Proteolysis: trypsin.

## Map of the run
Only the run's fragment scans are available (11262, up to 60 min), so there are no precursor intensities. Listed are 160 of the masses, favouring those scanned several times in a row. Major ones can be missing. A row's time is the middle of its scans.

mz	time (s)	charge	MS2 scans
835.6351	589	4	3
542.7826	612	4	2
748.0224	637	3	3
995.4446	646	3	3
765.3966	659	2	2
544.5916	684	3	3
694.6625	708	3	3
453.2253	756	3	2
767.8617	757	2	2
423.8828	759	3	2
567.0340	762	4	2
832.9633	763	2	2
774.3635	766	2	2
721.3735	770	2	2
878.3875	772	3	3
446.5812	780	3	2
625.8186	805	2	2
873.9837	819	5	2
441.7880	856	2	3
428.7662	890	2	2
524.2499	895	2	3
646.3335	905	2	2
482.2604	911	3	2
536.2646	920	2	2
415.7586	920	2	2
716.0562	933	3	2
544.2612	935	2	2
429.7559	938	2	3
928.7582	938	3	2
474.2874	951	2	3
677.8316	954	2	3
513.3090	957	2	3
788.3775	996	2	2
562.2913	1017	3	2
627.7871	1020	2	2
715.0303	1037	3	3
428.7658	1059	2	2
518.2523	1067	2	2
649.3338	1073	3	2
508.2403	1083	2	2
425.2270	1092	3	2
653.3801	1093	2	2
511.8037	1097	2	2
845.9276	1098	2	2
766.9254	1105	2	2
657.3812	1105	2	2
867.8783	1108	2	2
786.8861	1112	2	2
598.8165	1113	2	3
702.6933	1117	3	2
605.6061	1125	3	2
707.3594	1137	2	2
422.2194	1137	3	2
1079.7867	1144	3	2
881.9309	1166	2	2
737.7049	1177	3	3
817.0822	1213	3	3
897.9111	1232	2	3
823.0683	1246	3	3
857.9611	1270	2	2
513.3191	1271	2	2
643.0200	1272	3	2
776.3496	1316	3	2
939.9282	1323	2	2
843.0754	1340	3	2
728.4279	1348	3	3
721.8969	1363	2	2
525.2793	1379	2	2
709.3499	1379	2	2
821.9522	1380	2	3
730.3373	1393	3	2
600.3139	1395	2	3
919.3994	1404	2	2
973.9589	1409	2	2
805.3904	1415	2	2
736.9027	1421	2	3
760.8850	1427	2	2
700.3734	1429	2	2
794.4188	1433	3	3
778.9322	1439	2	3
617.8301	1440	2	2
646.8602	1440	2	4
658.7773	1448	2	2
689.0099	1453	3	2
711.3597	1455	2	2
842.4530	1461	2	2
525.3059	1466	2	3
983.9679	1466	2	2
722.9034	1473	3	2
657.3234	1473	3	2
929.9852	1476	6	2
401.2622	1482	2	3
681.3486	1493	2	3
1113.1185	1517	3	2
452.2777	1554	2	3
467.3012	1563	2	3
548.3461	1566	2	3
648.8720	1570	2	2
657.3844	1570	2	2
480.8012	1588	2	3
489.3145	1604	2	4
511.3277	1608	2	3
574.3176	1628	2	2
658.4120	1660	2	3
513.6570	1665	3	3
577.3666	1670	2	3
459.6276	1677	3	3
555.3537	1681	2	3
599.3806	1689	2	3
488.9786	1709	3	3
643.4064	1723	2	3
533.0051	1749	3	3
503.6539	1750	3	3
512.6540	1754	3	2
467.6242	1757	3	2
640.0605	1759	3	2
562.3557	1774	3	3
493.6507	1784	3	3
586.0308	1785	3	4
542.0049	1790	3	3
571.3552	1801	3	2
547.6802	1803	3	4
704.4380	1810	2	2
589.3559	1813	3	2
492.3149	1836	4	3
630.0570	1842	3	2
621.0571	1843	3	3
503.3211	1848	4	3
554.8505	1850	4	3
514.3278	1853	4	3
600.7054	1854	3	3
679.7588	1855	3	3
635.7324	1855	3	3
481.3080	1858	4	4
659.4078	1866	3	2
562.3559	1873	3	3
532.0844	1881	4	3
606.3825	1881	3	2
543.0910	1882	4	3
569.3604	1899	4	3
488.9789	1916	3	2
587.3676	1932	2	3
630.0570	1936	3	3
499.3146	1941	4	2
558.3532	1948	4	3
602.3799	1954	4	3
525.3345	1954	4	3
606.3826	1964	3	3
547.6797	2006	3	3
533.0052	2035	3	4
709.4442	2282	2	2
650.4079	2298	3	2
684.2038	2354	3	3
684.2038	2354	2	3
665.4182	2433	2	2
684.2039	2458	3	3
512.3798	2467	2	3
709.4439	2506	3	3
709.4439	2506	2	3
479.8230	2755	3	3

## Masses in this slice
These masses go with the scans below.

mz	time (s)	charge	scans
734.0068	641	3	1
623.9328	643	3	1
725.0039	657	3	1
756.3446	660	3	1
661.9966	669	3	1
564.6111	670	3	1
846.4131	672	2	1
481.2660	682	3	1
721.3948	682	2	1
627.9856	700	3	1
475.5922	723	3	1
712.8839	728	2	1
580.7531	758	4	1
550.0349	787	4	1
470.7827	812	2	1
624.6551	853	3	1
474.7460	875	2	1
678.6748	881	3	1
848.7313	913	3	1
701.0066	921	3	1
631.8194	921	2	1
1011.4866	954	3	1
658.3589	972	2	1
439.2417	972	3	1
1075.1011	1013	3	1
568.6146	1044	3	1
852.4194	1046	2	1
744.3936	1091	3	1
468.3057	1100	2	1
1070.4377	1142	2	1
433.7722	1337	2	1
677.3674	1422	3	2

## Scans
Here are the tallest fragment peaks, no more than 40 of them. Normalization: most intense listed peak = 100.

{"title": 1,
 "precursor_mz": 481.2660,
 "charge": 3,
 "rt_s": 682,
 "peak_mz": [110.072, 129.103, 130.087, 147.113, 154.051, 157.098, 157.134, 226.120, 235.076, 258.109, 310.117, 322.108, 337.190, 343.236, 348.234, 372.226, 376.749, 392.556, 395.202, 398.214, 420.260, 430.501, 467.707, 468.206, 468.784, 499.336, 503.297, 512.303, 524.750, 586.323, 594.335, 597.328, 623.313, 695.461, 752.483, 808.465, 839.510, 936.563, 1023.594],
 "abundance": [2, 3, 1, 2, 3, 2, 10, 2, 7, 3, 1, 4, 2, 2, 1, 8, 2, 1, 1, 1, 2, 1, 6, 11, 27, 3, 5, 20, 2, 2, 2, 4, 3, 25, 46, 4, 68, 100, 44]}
Interpretation: ALSM[Oxidation]SPSGPVRPVK (confident)
Ions assigned: 129.103 is y1-H2O+ | 130.087 is y1-NH3+ | 147.113 is y1+ | 157.134 is a2+ | 235.076 is internal SM[Oxidation] | 322.108 is internal SM[Oxidation]S | 343.236 is y3+ | 348.234 is y6++ | 376.749 is y7++ | 420.260 is y8++ | 468.784 is y9++ | 499.336 is y4+ | 503.297 is y10-H2O++ | 512.303 is y10++ | 594.335 is internal PSGPVR | 695.461 is y6+ | 752.483 is y7+ | 839.510 is y8+ | 936.563 is y9+ | 1023.594 is y10+

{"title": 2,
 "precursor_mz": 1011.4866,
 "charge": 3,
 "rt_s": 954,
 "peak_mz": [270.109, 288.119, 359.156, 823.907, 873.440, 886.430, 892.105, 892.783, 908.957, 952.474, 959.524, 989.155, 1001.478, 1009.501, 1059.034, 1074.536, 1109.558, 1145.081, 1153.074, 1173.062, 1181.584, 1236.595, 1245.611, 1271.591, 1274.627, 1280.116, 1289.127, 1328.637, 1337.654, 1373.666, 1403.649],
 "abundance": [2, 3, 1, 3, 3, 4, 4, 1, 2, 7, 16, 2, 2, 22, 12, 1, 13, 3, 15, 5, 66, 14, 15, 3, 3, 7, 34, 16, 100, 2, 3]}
Interpretation: ATDAPSQGSTVNSAVSREEADQNSLVATAR (confident)
Ions assigned: 270.109 is b3-H2O+ | 288.119 is b3+ | 359.156 is b4+ | 823.907 is y15++ | 873.440 is y16++ | 908.957 is y17++ | 952.474 is y18++ | 959.524 is y9+ | 1009.501 is y19++ | 1059.034 is y20++ | 1109.558 is y21++ | 1153.074 is y22++ | 1173.062 is y23-NH3++ | 1181.584 is y23++ | 1236.595 is y24-H2O++ | 1245.611 is y24++ | 1274.627 is y12+ | 1280.116 is y25-H2O++ | 1289.127 is y25++ | 1328.637 is y26-H2O++ | 1337.654 is y26++

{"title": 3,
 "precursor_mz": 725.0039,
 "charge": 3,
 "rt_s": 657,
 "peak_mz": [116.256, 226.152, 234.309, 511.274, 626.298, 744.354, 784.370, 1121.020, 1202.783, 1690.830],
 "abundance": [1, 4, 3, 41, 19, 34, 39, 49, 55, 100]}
Interpretation: REELTDGQATSEASADAGHAR selected as M+1 (possible)
Ions assigned: 511.274 is y5+ | 626.298 is y6+ | 744.354 is b6+ | 784.370 is y8+

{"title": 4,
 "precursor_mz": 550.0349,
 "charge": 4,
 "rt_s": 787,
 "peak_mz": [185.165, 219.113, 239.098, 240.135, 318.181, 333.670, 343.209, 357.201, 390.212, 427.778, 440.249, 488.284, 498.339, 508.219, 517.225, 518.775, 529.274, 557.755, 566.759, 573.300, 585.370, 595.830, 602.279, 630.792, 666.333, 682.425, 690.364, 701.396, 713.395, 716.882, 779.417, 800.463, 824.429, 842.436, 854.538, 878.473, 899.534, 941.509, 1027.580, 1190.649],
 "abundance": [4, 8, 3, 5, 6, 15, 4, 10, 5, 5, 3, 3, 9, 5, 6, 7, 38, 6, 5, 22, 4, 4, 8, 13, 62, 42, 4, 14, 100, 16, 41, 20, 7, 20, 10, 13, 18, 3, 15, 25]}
Interpretation: HASSPGASHGGSVAGPSAPSPLLR (probable)
Ions assigned: 498.339 is y4+ | 508.219 is b12-H2O++ | 517.225 is b12++ | 557.755 is b13-H2O++ | 566.759 is b13++ | 573.300 is y19+++ | 585.370 is y5+ | 602.279 is b14++ | 630.792 is b15++ | 682.425 is y6+

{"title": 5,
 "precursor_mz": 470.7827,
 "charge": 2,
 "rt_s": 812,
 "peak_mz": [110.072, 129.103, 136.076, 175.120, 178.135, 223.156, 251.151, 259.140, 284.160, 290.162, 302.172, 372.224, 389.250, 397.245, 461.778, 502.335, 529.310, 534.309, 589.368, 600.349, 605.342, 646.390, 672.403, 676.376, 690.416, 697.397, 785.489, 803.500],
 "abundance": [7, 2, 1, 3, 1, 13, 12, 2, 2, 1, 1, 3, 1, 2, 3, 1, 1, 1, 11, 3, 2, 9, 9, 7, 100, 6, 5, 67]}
Interpretation: HLTSILTR (confident)
Ions assigned: 110.072 is imm H | 175.120 is y1+ | 223.156 is a2+ | 251.151 is b2+ | 259.140 is y2-NH3+ | 284.160 is internal LTS-H2O | 302.172 is internal LTS | 372.224 is y3-NH3+ | 389.250 is y3+ | 461.778 is prec-H2O++ | 502.335 is y4+ | 534.309 is b5-H2O+ | 589.368 is y5+ | 672.403 is y6-H2O+ | 690.416 is y6+ | 785.489 is y7-H2O+ | 803.500 is y7+

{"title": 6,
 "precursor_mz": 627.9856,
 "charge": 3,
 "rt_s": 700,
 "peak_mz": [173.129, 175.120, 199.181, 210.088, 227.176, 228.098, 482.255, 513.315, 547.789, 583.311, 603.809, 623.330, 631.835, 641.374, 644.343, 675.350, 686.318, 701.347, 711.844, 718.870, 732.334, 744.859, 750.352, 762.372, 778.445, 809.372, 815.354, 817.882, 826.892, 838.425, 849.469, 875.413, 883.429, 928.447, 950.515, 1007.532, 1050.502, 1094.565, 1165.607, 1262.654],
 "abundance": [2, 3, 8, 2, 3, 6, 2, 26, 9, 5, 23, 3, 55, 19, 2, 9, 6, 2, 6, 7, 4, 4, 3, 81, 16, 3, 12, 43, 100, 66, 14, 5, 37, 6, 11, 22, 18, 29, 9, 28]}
Interpretation: ASSLSSSPASGTAHQPLQR (confident)
Ions assigned: 175.120 is y1+ | 228.098 is b3-H2O+ | 513.315 is y4+ | 547.789 is y10++ | 583.311 is y11++ | 623.330 is y12-NH3++ | 631.835 is y12++ | 641.374 is y5+ | 675.350 is y13++ | 718.870 is y14++ | 762.372 is y15++ | 778.445 is y6+ | 849.469 is y7+ | 875.413 is b10+ | 950.515 is y8+ | 1007.532 is y9+ | 1094.565 is y10+ | 1165.607 is y11+ | 1262.654 is y12+

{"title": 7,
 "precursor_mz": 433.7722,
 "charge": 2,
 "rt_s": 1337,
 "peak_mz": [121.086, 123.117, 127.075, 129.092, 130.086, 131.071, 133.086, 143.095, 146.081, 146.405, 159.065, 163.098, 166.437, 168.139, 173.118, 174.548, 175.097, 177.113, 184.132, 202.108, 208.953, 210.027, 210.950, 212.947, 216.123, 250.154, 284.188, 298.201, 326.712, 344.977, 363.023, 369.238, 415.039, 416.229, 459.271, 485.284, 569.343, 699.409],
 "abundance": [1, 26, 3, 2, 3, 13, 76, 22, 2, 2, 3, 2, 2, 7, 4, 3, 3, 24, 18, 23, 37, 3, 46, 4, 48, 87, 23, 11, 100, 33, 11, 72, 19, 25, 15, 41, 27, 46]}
Interpretation: unknown

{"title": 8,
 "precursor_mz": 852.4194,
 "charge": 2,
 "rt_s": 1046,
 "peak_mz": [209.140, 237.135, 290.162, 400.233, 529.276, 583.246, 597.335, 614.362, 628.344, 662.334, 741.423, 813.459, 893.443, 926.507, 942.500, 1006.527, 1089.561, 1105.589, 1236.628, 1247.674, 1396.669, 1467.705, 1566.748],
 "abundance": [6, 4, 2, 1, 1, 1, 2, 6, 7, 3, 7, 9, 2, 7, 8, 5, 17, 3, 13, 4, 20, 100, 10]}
Interpretation: HVAC[Carbamidomethyl]FFEAQPLTQR (confident)
Ions assigned: 209.140 is a2+ | 237.135 is b2+ | 290.162 is b3-H2O+ | 597.335 is y5-NH3+ | 614.362 is y5+ | 813.459 is y7+ | 942.500 is y8+ | 1089.561 is y9+ | 1236.628 is y10+ | 1396.669 is y11+ | 1467.705 is y12+

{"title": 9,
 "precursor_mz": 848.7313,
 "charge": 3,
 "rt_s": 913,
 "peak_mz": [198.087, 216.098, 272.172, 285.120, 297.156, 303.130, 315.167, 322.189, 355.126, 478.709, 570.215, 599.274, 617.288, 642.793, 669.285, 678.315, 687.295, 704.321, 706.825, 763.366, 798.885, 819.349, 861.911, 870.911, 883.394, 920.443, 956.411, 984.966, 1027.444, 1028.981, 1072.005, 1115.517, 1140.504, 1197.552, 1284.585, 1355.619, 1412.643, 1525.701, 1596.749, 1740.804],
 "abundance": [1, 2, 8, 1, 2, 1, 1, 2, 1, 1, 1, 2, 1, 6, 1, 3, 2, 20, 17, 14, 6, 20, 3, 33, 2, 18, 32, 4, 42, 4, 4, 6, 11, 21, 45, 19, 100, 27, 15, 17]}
Interpretation: VSQSSSEVGSAIGASGLAHDSSEEPR (confident)
Ions assigned: 198.087 is internal SQ-H2O | 216.098 is internal SQ | 272.172 is y2+ | 285.120 is internal SQS-H2O | 297.156 is b3-H2O+ | 303.130 is internal SQS | 315.167 is b3+ | 322.189 is internal LAH | 478.709 is y8++ | 599.274 is y11++ | 617.288 is y5+ | 642.793 is y12++ | 678.315 is y13++ | 687.295 is b7-H2O+ | 704.321 is y6+ | 706.825 is y14++ | 763.366 is y15++ | 798.885 is y16++ | 819.349 is y7+ | 861.911 is y18-H2O++ | 870.911 is y18++ | 920.443 is y19++ | 956.411 is y8+ | 984.966 is y20++ | 1027.444 is y9+ | 1072.005 is y22++ | 1115.517 is y23++ | 1197.552 is y11+ | 1284.585 is y12+ | 1355.619 is y13+ | 1412.643 is y14+ | 1596.749 is y16+ | 1740.804 is y18+

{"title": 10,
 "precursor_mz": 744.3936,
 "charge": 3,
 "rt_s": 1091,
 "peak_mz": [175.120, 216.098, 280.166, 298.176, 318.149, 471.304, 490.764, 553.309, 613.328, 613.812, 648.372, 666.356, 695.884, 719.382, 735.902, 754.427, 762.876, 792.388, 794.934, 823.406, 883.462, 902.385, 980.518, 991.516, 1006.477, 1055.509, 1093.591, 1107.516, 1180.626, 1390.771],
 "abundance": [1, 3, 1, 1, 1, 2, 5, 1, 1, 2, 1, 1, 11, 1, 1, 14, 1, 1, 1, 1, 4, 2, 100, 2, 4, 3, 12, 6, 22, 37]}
Interpretation: SGALDAAGPTPLSLPEGPEAPKR (probable)
Ions assigned: 175.120 is y1+ | 216.098 is b3+ | 280.166 is internal PLS-H2O | 298.176 is internal PLS | 471.304 is y4+ | 490.764 is y9++ | 695.884 is y13++ | 754.427 is y7+ | 794.934 is y15++ | 823.406 is b10-H2O+ | 883.462 is y8+ | 980.518 is y9+ | 1093.591 is y10+ | 1180.626 is y11+ | 1390.771 is y13+

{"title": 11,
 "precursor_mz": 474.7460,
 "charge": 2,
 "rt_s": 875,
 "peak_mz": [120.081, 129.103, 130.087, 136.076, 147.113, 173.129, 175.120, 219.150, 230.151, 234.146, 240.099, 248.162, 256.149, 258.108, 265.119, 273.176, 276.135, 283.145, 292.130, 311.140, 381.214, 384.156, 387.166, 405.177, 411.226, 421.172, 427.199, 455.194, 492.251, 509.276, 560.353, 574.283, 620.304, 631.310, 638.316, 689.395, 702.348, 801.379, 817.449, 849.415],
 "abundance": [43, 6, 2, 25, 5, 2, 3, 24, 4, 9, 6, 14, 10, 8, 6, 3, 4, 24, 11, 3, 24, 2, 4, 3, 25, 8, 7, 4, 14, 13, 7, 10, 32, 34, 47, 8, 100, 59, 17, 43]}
Interpretation: VFAGYYTK (confident)
Ions assigned: 120.081 is imm F | 129.103 is y1-H2O+ | 130.087 is y1-NH3+ | 136.076 is imm Y | 147.113 is y1+ | 219.150 is a2+ | 230.151 is y2-H2O+ | 248.162 is y2+ | 265.119 is internal YT | 276.135 is internal FAG | 292.130 is internal AGY | 384.156 is internal GYY | 411.226 is y3+ | 455.194 is internal AGYY | 574.283 is y4+ | 631.310 is y5+ | 702.348 is y6+ | 849.415 is y7+
Looks chimeric with: FYEQFSK, charge 2, m/z 474.73; its peaks: 234.146 is y2+ | 311.140 is b2+ | 381.214 is y3+ | 509.276 is y4+ | 638.316 is y5+ | 801.379 is y6+

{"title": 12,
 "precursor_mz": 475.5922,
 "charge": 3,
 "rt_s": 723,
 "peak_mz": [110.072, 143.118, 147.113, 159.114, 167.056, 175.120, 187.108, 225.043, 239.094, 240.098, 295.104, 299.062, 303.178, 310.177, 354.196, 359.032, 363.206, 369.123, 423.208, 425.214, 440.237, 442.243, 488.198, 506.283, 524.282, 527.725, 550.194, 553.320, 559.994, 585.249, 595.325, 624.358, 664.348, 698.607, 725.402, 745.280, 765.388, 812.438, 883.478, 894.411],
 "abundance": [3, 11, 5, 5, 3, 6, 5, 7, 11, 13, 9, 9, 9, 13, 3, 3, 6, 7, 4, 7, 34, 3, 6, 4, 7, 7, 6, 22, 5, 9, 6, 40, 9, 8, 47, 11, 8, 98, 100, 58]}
Interpretation: QQVSVASTALHQR (confident)
Ions assigned: 110.072 is imm H | 159.114 is internal VS-CO | 175.120 is y1+ | 187.108 is internal VS | 240.098 is b2-NH3+ | 303.178 is y2+ | 363.206 is y6++ | 423.208 is y3-NH3+ | 425.214 is b4-H2O+ | 440.237 is y3+ | 442.243 is y8++ | 524.282 is b5-H2O+ | 553.320 is y4+ | 595.325 is b6-H2O+ | 624.358 is y5+ | 725.402 is y6+ | 812.438 is y7+ | 883.478 is y8+

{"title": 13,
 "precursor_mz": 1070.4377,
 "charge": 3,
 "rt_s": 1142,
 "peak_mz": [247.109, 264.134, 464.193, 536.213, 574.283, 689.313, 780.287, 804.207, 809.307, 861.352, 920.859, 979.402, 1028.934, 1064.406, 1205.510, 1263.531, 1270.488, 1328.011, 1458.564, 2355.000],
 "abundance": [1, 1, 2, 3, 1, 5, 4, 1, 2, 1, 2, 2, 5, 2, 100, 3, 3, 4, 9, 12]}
Interpretation: QYFDEDPQETNVARDEMC[Carbamidomethyl]GLTEDEC[Carbamidomethyl]R selected as M+2 (possible)
Ions assigned: 264.134 is a2+ | 464.193 is y3+ | 536.213 is b4-H2O+ | 780.287 is b6-H2O+ | 809.307 is y6+ | 979.402 is y8+ | 1205.510 is y20++ | 1270.488 is y10+ | 1458.564 is y24++

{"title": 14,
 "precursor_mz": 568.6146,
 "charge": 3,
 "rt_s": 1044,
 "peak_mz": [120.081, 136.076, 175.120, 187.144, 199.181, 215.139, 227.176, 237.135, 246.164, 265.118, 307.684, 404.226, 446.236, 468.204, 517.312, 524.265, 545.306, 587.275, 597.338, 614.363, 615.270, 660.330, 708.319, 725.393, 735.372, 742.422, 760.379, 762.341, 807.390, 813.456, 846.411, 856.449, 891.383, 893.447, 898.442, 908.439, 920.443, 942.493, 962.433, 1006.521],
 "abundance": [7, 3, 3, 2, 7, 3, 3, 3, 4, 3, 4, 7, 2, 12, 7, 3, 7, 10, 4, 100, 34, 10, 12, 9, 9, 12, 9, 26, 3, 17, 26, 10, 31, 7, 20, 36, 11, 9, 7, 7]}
Same neutral mass as scan 8, in a different charge state and at about the same time. Recurring here: that scan's b2+, y5+ and y7+.
Interpretation: HVAC[Carbamidomethyl]FFEAQPLTQR (confident)
Ions assigned: 120.081 is imm F | 175.120 is y1+ | 187.144 is internal LT-CO | 215.139 is internal LT | 237.135 is b2+ | 307.684 is y5++ | 404.226 is y3+ | 468.204 is b4+ | 517.312 is y4+ | 587.275 is a5+ | 597.338 is y5-NH3+ | 614.363 is y5+ | 615.270 is b5+ | 725.393 is y6-NH3+ | 742.422 is y6+ | 762.341 is b6+ | 813.456 is y7+ | 891.383 is b7+

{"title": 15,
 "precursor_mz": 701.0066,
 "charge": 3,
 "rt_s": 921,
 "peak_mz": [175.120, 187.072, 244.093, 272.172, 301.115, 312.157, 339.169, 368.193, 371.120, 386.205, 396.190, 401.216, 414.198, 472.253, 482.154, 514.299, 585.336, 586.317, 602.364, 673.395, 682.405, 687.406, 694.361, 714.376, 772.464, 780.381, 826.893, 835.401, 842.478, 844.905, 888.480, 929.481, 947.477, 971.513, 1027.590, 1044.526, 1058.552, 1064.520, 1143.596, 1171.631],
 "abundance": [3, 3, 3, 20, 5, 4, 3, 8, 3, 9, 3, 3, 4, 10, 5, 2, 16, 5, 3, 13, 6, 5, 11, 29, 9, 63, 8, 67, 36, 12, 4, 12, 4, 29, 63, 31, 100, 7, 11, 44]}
Interpretation: GGEGLQGDSELSEKELAEPR (confident)
Ions assigned: 175.120 is y1+ | 187.072 is internal GE | 244.093 is b3+ | 272.172 is y2+ | 301.115 is b4+ | 386.205 is a5+ | 396.190 is b5-H2O+ | 401.216 is y3+ | 414.198 is b5+ | 472.253 is y4+ | 585.336 is y5+ | 586.317 is y10++ | 694.361 is y12++ | 714.376 is y6+ | 780.381 is y14++ | 835.401 is y15-H2O++ | 842.478 is y7+ | 929.481 is y17++ | 971.513 is y8+ | 1058.552 is y9+ | 1171.631 is y10+

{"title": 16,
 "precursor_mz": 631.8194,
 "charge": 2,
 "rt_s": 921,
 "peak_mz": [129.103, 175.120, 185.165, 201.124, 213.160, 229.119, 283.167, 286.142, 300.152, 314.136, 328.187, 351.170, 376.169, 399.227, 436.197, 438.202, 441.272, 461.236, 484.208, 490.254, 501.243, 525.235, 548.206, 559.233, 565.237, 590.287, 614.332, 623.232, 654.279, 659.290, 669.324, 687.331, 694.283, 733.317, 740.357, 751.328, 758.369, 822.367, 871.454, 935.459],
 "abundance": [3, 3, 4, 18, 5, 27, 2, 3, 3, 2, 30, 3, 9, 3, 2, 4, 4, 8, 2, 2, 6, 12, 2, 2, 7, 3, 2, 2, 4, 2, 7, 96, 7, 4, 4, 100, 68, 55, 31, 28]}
Interpretation: DIVIAPESSM[Oxidation]GK (confident)
Ions assigned: 129.103 is y1-H2O+ | 185.165 is internal IV-CO | 201.124 is a2+ | 213.160 is internal IV | 229.119 is b2+ | 314.136 is internal PES | 328.187 is b3+ | 351.170 is y3+ | 376.169 is y7++ | 438.202 is y4+ | 441.272 is b4+ | 461.236 is y5-CH4SO+ | 525.235 is y5+ | 548.206 is internal PESSM[Oxidation] | 654.279 is y6+ | 687.331 is y7-CH4SO+ | 733.317 is y7-H2O+ | 751.328 is y7+ | 758.369 is y8-CH4SO+ | 822.367 is y8+ | 871.454 is y9-CH4SO+ | 935.459 is y9+

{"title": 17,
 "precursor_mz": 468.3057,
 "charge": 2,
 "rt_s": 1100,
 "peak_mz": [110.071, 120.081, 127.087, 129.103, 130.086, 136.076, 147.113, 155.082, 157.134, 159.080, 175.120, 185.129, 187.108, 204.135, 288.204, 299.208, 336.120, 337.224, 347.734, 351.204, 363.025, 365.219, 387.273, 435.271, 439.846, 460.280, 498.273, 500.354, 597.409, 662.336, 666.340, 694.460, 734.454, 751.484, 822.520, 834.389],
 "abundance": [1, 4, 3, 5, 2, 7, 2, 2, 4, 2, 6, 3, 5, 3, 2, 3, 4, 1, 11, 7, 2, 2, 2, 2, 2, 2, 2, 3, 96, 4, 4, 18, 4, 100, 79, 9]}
Interpretation: LAGPPLVLR (confident)
Ions assigned: 127.087 is internal GP-CO | 155.082 is internal GP | 157.134 is a2+ | 175.120 is y1+ | 185.129 is b2+ | 288.204 is y2+ | 299.208 is y5++ | 347.734 is y6++ | 365.219 is internal GPPL | 387.273 is y3+ | 500.354 is y4+ | 597.409 is y5+ | 694.460 is y6+ | 734.454 is y7-NH3+ | 751.484 is y7+ | 822.520 is y8+

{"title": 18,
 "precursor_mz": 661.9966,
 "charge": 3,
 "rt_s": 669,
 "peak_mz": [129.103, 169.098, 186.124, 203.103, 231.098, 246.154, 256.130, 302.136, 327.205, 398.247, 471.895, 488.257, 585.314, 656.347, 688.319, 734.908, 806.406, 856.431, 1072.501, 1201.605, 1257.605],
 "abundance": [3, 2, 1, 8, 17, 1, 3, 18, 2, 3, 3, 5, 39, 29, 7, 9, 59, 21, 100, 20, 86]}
Interpretation: TEAAPASVGKTDAEAPGNAAR (confident)
Ions assigned: 169.098 is internal AP | 186.124 is internal GK | 203.103 is a2+ | 231.098 is b2+ | 246.154 is y2+ | 256.130 is internal PAS | 302.136 is b3+ | 488.257 is y5+ | 585.314 is y6+ | 656.347 is y7+ | 806.406 is y17++ | 856.431 is y9+ | 1072.501 is y11+ | 1257.605 is y13+

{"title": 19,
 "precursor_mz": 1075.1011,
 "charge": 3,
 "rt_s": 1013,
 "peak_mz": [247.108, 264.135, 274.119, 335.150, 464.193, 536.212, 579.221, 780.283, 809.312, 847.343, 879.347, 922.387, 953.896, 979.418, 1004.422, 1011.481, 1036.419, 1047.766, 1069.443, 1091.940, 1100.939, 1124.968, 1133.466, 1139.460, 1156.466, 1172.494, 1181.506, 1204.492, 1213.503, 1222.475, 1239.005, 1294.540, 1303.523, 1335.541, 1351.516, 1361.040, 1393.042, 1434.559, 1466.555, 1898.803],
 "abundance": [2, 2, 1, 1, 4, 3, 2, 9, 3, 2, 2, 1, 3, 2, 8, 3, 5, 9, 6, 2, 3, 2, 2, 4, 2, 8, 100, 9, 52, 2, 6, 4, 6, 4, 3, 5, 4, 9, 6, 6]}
Interpretation: QYFDEDPQETNVARDEM[Oxidation]C[Carbamidomethyl]GLTEDEC[Carbamidomethyl]R (confident)
Ions assigned: 264.135 is a2+ | 274.119 is b2-H2O+ | 335.150 is y2+ | 464.193 is y3+ | 536.212 is b4-H2O+ | 579.221 is y4+ | 780.283 is b6-H2O+ | 809.312 is y6+ | 879.347 is y14++ | 922.387 is y7+ | 979.418 is y8+ | 1004.422 is y17-CH4SO++ | 1036.419 is y17++ | 1069.443 is prec-NH3+++ | 1091.940 is y18-H2O++ | 1100.939 is y18++ | 1139.460 is y9+ | 1156.466 is y19-NH3++ | 1181.506 is y20-CH4SO++ | 1204.492 is y20-H2O++ | 1213.503 is y20++ | 1222.475 is y10-CH4SO+ | 1335.541 is y22++ | 1393.042 is y23++ | 1466.555 is y12-CH4SO+

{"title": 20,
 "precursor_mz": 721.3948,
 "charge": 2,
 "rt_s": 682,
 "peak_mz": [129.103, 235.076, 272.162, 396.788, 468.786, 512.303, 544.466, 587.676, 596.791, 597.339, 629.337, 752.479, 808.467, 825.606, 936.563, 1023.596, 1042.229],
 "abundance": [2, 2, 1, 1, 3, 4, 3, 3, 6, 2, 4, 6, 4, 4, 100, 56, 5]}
Same neutral mass as scan 1, in a different charge state and at about the same time. The peaks in common include that scan's y7+, y9+, y9++, y10+ and y10++.
Interpretation: ALSM[Oxidation]SPSGPVRPVK (probable)
Ions assigned: 129.103 is y1-H2O+ | 235.076 is internal SM[Oxidation] | 272.162 is b3+ | 468.786 is y9++ | 512.303 is y10++ | 597.339 is y12-CH4SO++ | 629.337 is y12++ | 752.479 is y7+ | 936.563 is y9+ | 1023.596 is y10+

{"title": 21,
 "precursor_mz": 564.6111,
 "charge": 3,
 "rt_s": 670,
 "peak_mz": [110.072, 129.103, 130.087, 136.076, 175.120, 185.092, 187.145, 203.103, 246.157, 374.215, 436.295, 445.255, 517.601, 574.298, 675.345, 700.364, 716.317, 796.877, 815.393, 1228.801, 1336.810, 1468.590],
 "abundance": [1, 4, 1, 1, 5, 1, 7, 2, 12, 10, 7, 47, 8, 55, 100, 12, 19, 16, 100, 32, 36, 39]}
Interpretation: VSIRDEDTTTEAQAR (confident)
Ions assigned: 175.120 is y1+ | 185.092 is internal TT-H2O | 203.103 is internal TT | 246.157 is y2+ | 374.215 is y3+ | 445.255 is y4+ | 574.298 is y5+ | 675.345 is y6+ | 700.364 is b6+ | 796.877 is y14++ | 815.393 is b7+

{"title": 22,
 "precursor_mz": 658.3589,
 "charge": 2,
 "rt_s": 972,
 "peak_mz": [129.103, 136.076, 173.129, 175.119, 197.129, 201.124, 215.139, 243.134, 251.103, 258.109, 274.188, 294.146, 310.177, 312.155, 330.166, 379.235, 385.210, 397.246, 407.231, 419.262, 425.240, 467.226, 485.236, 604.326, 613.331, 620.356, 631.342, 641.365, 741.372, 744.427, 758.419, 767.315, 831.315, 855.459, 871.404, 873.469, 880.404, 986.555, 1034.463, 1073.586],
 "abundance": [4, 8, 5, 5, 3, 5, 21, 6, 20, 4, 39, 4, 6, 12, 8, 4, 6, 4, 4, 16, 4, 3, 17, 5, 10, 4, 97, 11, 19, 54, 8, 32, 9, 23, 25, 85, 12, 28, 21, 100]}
Interpretation: EISIELPDGSKK (confident)
Ions assigned: 129.103 is y1-H2O+ | 173.129 is internal IS-CO | 201.124 is internal IS | 215.139 is a2+ | 243.134 is b2+ | 312.155 is b3-H2O+ | 330.166 is b3+ | 419.262 is y4+ | 425.240 is b4-H2O+ | 485.236 is internal PDGSK | 613.331 is y6-H2O+ | 631.342 is y6+ | 744.427 is y7+ | 855.459 is y8-H2O+ | 873.469 is y8+ | 986.555 is y9+ | 1073.586 is y10+

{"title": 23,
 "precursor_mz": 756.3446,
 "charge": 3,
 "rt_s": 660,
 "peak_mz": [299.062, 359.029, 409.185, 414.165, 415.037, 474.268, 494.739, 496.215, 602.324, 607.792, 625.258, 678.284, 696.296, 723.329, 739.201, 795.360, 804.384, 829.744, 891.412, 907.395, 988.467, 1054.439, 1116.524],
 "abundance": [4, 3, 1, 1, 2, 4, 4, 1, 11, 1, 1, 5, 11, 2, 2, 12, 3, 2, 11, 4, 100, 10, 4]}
Interpretation: EAHASEAVSDGPGAPSSDQPTTR (confident)
Ions assigned: 409.185 is b4+ | 474.268 is y4+ | 494.739 is y9++ | 496.215 is b5+ | 602.324 is y5+ | 625.258 is b6+ | 678.284 is b7-H2O+ | 696.296 is b7+ | 723.329 is b16-H2O++ | 795.360 is b8+ | 804.384 is y7+ | 891.412 is y8+ | 988.467 is y9+ | 1054.439 is b11+ | 1116.524 is y11+

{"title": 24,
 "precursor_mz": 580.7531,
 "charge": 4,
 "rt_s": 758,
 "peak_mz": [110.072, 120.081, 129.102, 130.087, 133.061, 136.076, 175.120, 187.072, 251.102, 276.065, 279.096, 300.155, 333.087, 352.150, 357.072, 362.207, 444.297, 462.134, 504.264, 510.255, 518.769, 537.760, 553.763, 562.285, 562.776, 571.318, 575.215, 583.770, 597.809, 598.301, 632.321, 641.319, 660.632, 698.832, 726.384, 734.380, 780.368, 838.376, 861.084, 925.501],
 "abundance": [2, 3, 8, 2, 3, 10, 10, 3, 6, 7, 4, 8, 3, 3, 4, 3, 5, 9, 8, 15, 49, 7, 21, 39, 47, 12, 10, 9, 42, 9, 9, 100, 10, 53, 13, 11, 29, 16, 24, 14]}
Interpretation: DC[Carbamidomethyl]GELADYDSASPSESRHPAR (confident)
Ions assigned: 110.072 is imm H | 136.076 is imm Y | 175.120 is y1+ | 187.072 is internal GE | 251.102 is internal DY-CO | 276.065 is b2+ | 279.096 is internal DY | 300.155 is internal GEL | 333.087 is b3+ | 362.207 is y6++ | 462.134 is b4+ | 510.255 is y9-NH3++ | 518.769 is y9++ | 562.285 is y10++ | 575.215 is b5+ | 597.809 is y11++ | 632.321 is y12-H2O++ | 641.319 is y12++ | 698.832 is y13++ | 780.368 is y14++

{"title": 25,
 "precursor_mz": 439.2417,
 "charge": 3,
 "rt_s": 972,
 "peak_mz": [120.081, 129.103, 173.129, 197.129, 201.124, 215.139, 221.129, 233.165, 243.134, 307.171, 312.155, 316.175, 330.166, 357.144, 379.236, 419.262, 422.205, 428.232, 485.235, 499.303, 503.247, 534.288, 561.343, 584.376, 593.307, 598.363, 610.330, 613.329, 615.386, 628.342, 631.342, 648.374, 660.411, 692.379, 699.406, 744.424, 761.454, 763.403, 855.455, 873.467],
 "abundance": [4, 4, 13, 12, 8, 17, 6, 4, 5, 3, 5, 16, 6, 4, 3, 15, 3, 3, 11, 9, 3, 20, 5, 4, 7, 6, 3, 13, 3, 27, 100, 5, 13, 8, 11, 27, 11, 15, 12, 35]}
The same neutral mass as scan 22, in a different charge state and at about the same time. Shared peaks include that scan's b2+, b3+, y4+, y6+, y7+ and y8+.
Interpretation: EISIELPDGSKK (confident)
Ions assigned: 129.103 is y1-H2O+ | 173.129 is internal IS-CO | 201.124 is internal IS | 215.139 is a2+ | 243.134 is b2+ | 307.171 is y6-H2O++ | 312.155 is b3-H2O+ | 316.175 is y6++ | 330.166 is b3+ | 419.262 is y4+ | 428.232 is y8-H2O++ | 485.235 is internal PDGSK | 534.288 is y5+ | 613.329 is y6-H2O+ | 631.342 is y6+ | 744.424 is y7+ | 855.455 is y8-H2O+ | 873.467 is y8+

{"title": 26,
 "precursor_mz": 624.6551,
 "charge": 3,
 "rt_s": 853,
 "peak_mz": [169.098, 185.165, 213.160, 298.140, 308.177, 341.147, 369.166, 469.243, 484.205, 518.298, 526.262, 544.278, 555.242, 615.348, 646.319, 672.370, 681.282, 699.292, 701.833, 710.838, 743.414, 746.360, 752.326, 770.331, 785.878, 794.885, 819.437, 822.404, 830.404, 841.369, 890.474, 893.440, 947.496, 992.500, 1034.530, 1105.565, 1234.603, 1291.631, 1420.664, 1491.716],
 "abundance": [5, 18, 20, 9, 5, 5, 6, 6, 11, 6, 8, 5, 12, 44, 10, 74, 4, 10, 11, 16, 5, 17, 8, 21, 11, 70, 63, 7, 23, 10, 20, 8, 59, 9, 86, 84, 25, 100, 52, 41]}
Interpretation: VLAPAEGEASGAFGPGGEKK (confident)
Ions assigned: 169.098 is internal AP | 185.165 is a2+ | 213.160 is b2+ | 298.140 is internal PAE | 308.177 is y6++ | 341.147 is internal PGGE | 469.243 is internal PGGEK | 484.205 is internal PAEGE | 518.298 is y5+ | 544.278 is y12-H2O++ | 555.242 is internal PAEGEA | 615.348 is y6+ | 646.319 is y14++ | 672.370 is y7+ | 701.833 is y15-H2O++ | 710.838 is y15++ | 746.360 is y16++ | 785.878 is y17-H2O++ | 794.885 is y17++ | 819.437 is y8+ | 830.404 is y18++ | 890.474 is y9+ | 947.496 is y10+ | 1034.530 is y11+ | 1105.565 is y12+ | 1234.603 is y13+ | 1291.631 is y14+ | 1420.664 is y15+ | 1491.716 is y16+

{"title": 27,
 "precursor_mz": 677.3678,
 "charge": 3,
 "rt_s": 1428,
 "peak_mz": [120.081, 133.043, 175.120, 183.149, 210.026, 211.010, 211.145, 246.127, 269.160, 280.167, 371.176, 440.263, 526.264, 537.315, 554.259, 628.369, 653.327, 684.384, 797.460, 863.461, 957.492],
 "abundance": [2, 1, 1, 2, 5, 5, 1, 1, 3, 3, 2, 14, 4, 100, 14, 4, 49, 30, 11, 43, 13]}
Interpretation: TSDLHVPIPLC[Carbamidomethyl]LFPPPAR (confident)
Ions assigned: 120.081 is imm F | 133.043 is imm C(cam) | 175.120 is y1+ | 183.149 is internal PI-CO | 211.145 is internal PI | 269.160 is y5++ | 371.176 is internal PLC[Carbamidomethyl] | 440.263 is y4+ | 526.264 is a5+ | 537.315 is y5+ | 554.259 is b5+ | 653.327 is b6+ | 684.384 is y6+ | 797.460 is y7+ | 863.461 is b8+ | 957.492 is y8+

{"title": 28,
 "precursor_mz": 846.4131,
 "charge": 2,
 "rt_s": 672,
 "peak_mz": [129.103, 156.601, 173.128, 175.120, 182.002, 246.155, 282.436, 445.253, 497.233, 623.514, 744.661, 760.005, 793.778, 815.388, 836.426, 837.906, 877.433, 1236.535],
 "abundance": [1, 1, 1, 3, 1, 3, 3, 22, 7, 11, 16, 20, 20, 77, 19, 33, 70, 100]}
Same neutral mass as scan 21, in a different charge state and at about the same time. Shared peaks include that scan's b7+, y1+, y2+ and y4+.
Interpretation: VSIRDEDTTTEAQAR (probable)
Ions assigned: 175.120 is y1+ | 246.155 is y2+ | 445.253 is y4+ | 815.388 is b7+ | 837.906 is prec-NH3++ | 877.433 is y8+ | 1236.535 is y11+

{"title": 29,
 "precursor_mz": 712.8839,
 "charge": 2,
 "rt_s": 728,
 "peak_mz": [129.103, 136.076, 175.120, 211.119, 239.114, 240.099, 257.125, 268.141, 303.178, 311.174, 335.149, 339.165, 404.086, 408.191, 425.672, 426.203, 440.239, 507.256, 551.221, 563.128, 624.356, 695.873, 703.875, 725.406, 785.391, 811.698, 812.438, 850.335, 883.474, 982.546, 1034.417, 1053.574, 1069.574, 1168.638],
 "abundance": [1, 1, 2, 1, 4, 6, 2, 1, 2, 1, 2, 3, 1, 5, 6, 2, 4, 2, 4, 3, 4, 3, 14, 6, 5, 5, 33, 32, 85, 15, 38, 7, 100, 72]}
The same neutral mass as scan 12, at another charge and at about the same time. Shared peaks include scan 12's y1+, y2+, y3+, y5+, y6+, y7+ and y8+.
Interpretation: QQVSVASTALHQR (confident)
Ions assigned: 175.120 is y1+ | 239.114 is b2-H2O+ | 240.099 is b2-NH3+ | 257.125 is b2+ | 303.178 is y2+ | 339.165 is b3-NH3+ | 426.203 is b4-NH3+ | 440.239 is y3+ | 624.356 is y5+ | 703.875 is prec-H2O++ | 725.406 is y6+ | 812.438 is y7+ | 883.474 is y8+ | 982.546 is y9+ | 1069.574 is y10+ | 1168.638 is y11+

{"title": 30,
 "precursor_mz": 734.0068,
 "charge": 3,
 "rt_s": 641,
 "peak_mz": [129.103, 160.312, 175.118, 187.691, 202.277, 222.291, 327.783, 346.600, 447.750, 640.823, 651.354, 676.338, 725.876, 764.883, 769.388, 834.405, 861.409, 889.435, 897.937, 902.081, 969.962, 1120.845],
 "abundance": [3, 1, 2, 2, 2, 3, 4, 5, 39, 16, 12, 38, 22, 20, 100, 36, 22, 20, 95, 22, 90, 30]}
Interpretation: GGM[Oxidation]GSGAESVAPSSDSRPEHLR (probable)
Ions assigned: 175.118 is y1+ | 447.750 is y7++ | 640.823 is y11++ | 651.354 is y5+ | 676.338 is y12++ | 725.876 is y13++ | 769.388 is y14++ | 889.435 is y17-NH3++ | 897.937 is y17++ | 969.962 is y19++

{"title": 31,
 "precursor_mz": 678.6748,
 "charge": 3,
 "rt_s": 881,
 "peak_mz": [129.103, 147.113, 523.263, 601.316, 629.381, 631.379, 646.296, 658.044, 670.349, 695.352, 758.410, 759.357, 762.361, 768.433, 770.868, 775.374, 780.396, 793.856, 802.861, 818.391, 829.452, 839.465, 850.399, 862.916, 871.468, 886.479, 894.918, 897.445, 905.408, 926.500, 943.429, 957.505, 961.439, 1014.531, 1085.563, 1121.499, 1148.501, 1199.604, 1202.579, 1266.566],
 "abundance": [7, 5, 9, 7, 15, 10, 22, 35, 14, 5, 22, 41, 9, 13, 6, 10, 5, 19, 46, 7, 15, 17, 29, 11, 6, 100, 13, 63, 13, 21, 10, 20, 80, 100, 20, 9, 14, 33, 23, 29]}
Interpretation: RPM[Oxidation]ASSLSDFSAHNSLAVK (confident)
Ions assigned: 129.103 is y1-H2O+ | 147.113 is y1+ | 631.379 is y6+ | 646.296 is b6+ | 759.357 is b14++ | 768.433 is y7+ | 793.856 is b15-H2O++ | 802.861 is b15++ | 839.465 is y8+ | 850.399 is b16-H2O++ | 894.918 is b17++ | 897.445 is b9-CH4SO+ | 926.500 is y9+ | 943.429 is b9-H2O+ | 961.439 is b9+ | 1202.579 is b12-CH4SO+ | 1266.566 is b12+
Looks chimeric with: GVGGAGAGAEGNLIGR, charge 2, m/z 678.35; its peaks: 758.410 is y7+ | 829.452 is y8+ | 957.505 is y10+ | 1014.531 is y11+ | 1085.563 is y12+ | 1199.604 is y14+

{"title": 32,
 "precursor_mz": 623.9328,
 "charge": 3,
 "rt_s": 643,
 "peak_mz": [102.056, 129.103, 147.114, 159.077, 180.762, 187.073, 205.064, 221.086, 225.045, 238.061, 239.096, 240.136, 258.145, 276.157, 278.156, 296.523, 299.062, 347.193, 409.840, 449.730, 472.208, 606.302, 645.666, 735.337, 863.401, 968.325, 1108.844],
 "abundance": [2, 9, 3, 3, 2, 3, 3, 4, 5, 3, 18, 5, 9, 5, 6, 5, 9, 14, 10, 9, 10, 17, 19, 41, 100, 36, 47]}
Interpretation: M[Oxidation]GEEKTGEEGAEQMAEK (probable)
Ions assigned: 102.056 is imm E | 129.103 is y1-H2O+ | 147.114 is y1+ | 159.077 is internal TG | 187.073 is internal GE | 205.064 is b2+ | 258.145 is y2-H2O+ | 276.157 is y2+ | 347.193 is y3+ | 606.302 is y5+ | 735.337 is y6+ | 863.401 is y8+

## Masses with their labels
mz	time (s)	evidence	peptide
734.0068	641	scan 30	GGM[Oxidation]GSGAESVAPSSDSRPEHLR
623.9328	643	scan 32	M[Oxidation]GEEKTGEEGAEQMAEK
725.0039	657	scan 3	REELTDGQATSEASADAGHAR selected as M+1 (uncertain)
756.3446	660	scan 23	EAHASEAVSDGPGAPSSDQPTTR
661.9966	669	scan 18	TEAAPASVGKTDAEAPGNAAR
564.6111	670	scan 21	VSIRDEDTTTEAQAR
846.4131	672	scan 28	VSIRDEDTTTEAQAR
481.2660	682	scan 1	ALSM[Oxidation]SPSGPVRPVK
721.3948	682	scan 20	ALSM[Oxidation]SPSGPVRPVK
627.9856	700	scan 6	ASSLSSSPASGTAHQPLQR
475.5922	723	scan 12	QQVSVASTALHQR
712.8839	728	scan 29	QQVSVASTALHQR
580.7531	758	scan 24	DC[Carbamidomethyl]GELADYDSASPSESRHPAR
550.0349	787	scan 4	HASSPGASHGGSVAGPSAPSPLLR
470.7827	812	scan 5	HLTSILTR
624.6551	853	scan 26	VLAPAEGEASGAFGPGGEKK
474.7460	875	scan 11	VFAGYYTK
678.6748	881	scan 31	RPM[Oxidation]ASSLSDFSAHNSLAVK
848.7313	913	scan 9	VSQSSSEVGSAIGASGLAHDSSEEPR
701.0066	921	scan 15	GGEGLQGDSELSEKELAEPR
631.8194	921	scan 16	DIVIAPESSM[Oxidation]GK
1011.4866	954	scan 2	ATDAPSQGSTVNSAVSREEADQNSLVATAR
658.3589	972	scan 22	EISIELPDGSKK
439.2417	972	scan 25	EISIELPDGSKK
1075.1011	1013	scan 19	QYFDEDPQETNVARDEM[Oxidation]C[Carbamidomethyl]GLTEDEC[Carbamidomethyl]R
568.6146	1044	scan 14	HVAC[Carbamidomethyl]FFEAQPLTQR
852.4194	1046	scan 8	HVAC[Carbamidomethyl]FFEAQPLTQR
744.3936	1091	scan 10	SGALDAAGPTPLSLPEGPEAPKR
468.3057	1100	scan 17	LAGPPLVLR
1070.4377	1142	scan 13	QYFDEDPQETNVARDEMC[Carbamidomethyl]GLTEDEC[Carbamidomethyl]R selected as M+2 (uncertain)
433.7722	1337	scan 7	unassigned
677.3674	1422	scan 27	TSDLHVPIPLC[Carbamidomethyl]LFPPPAR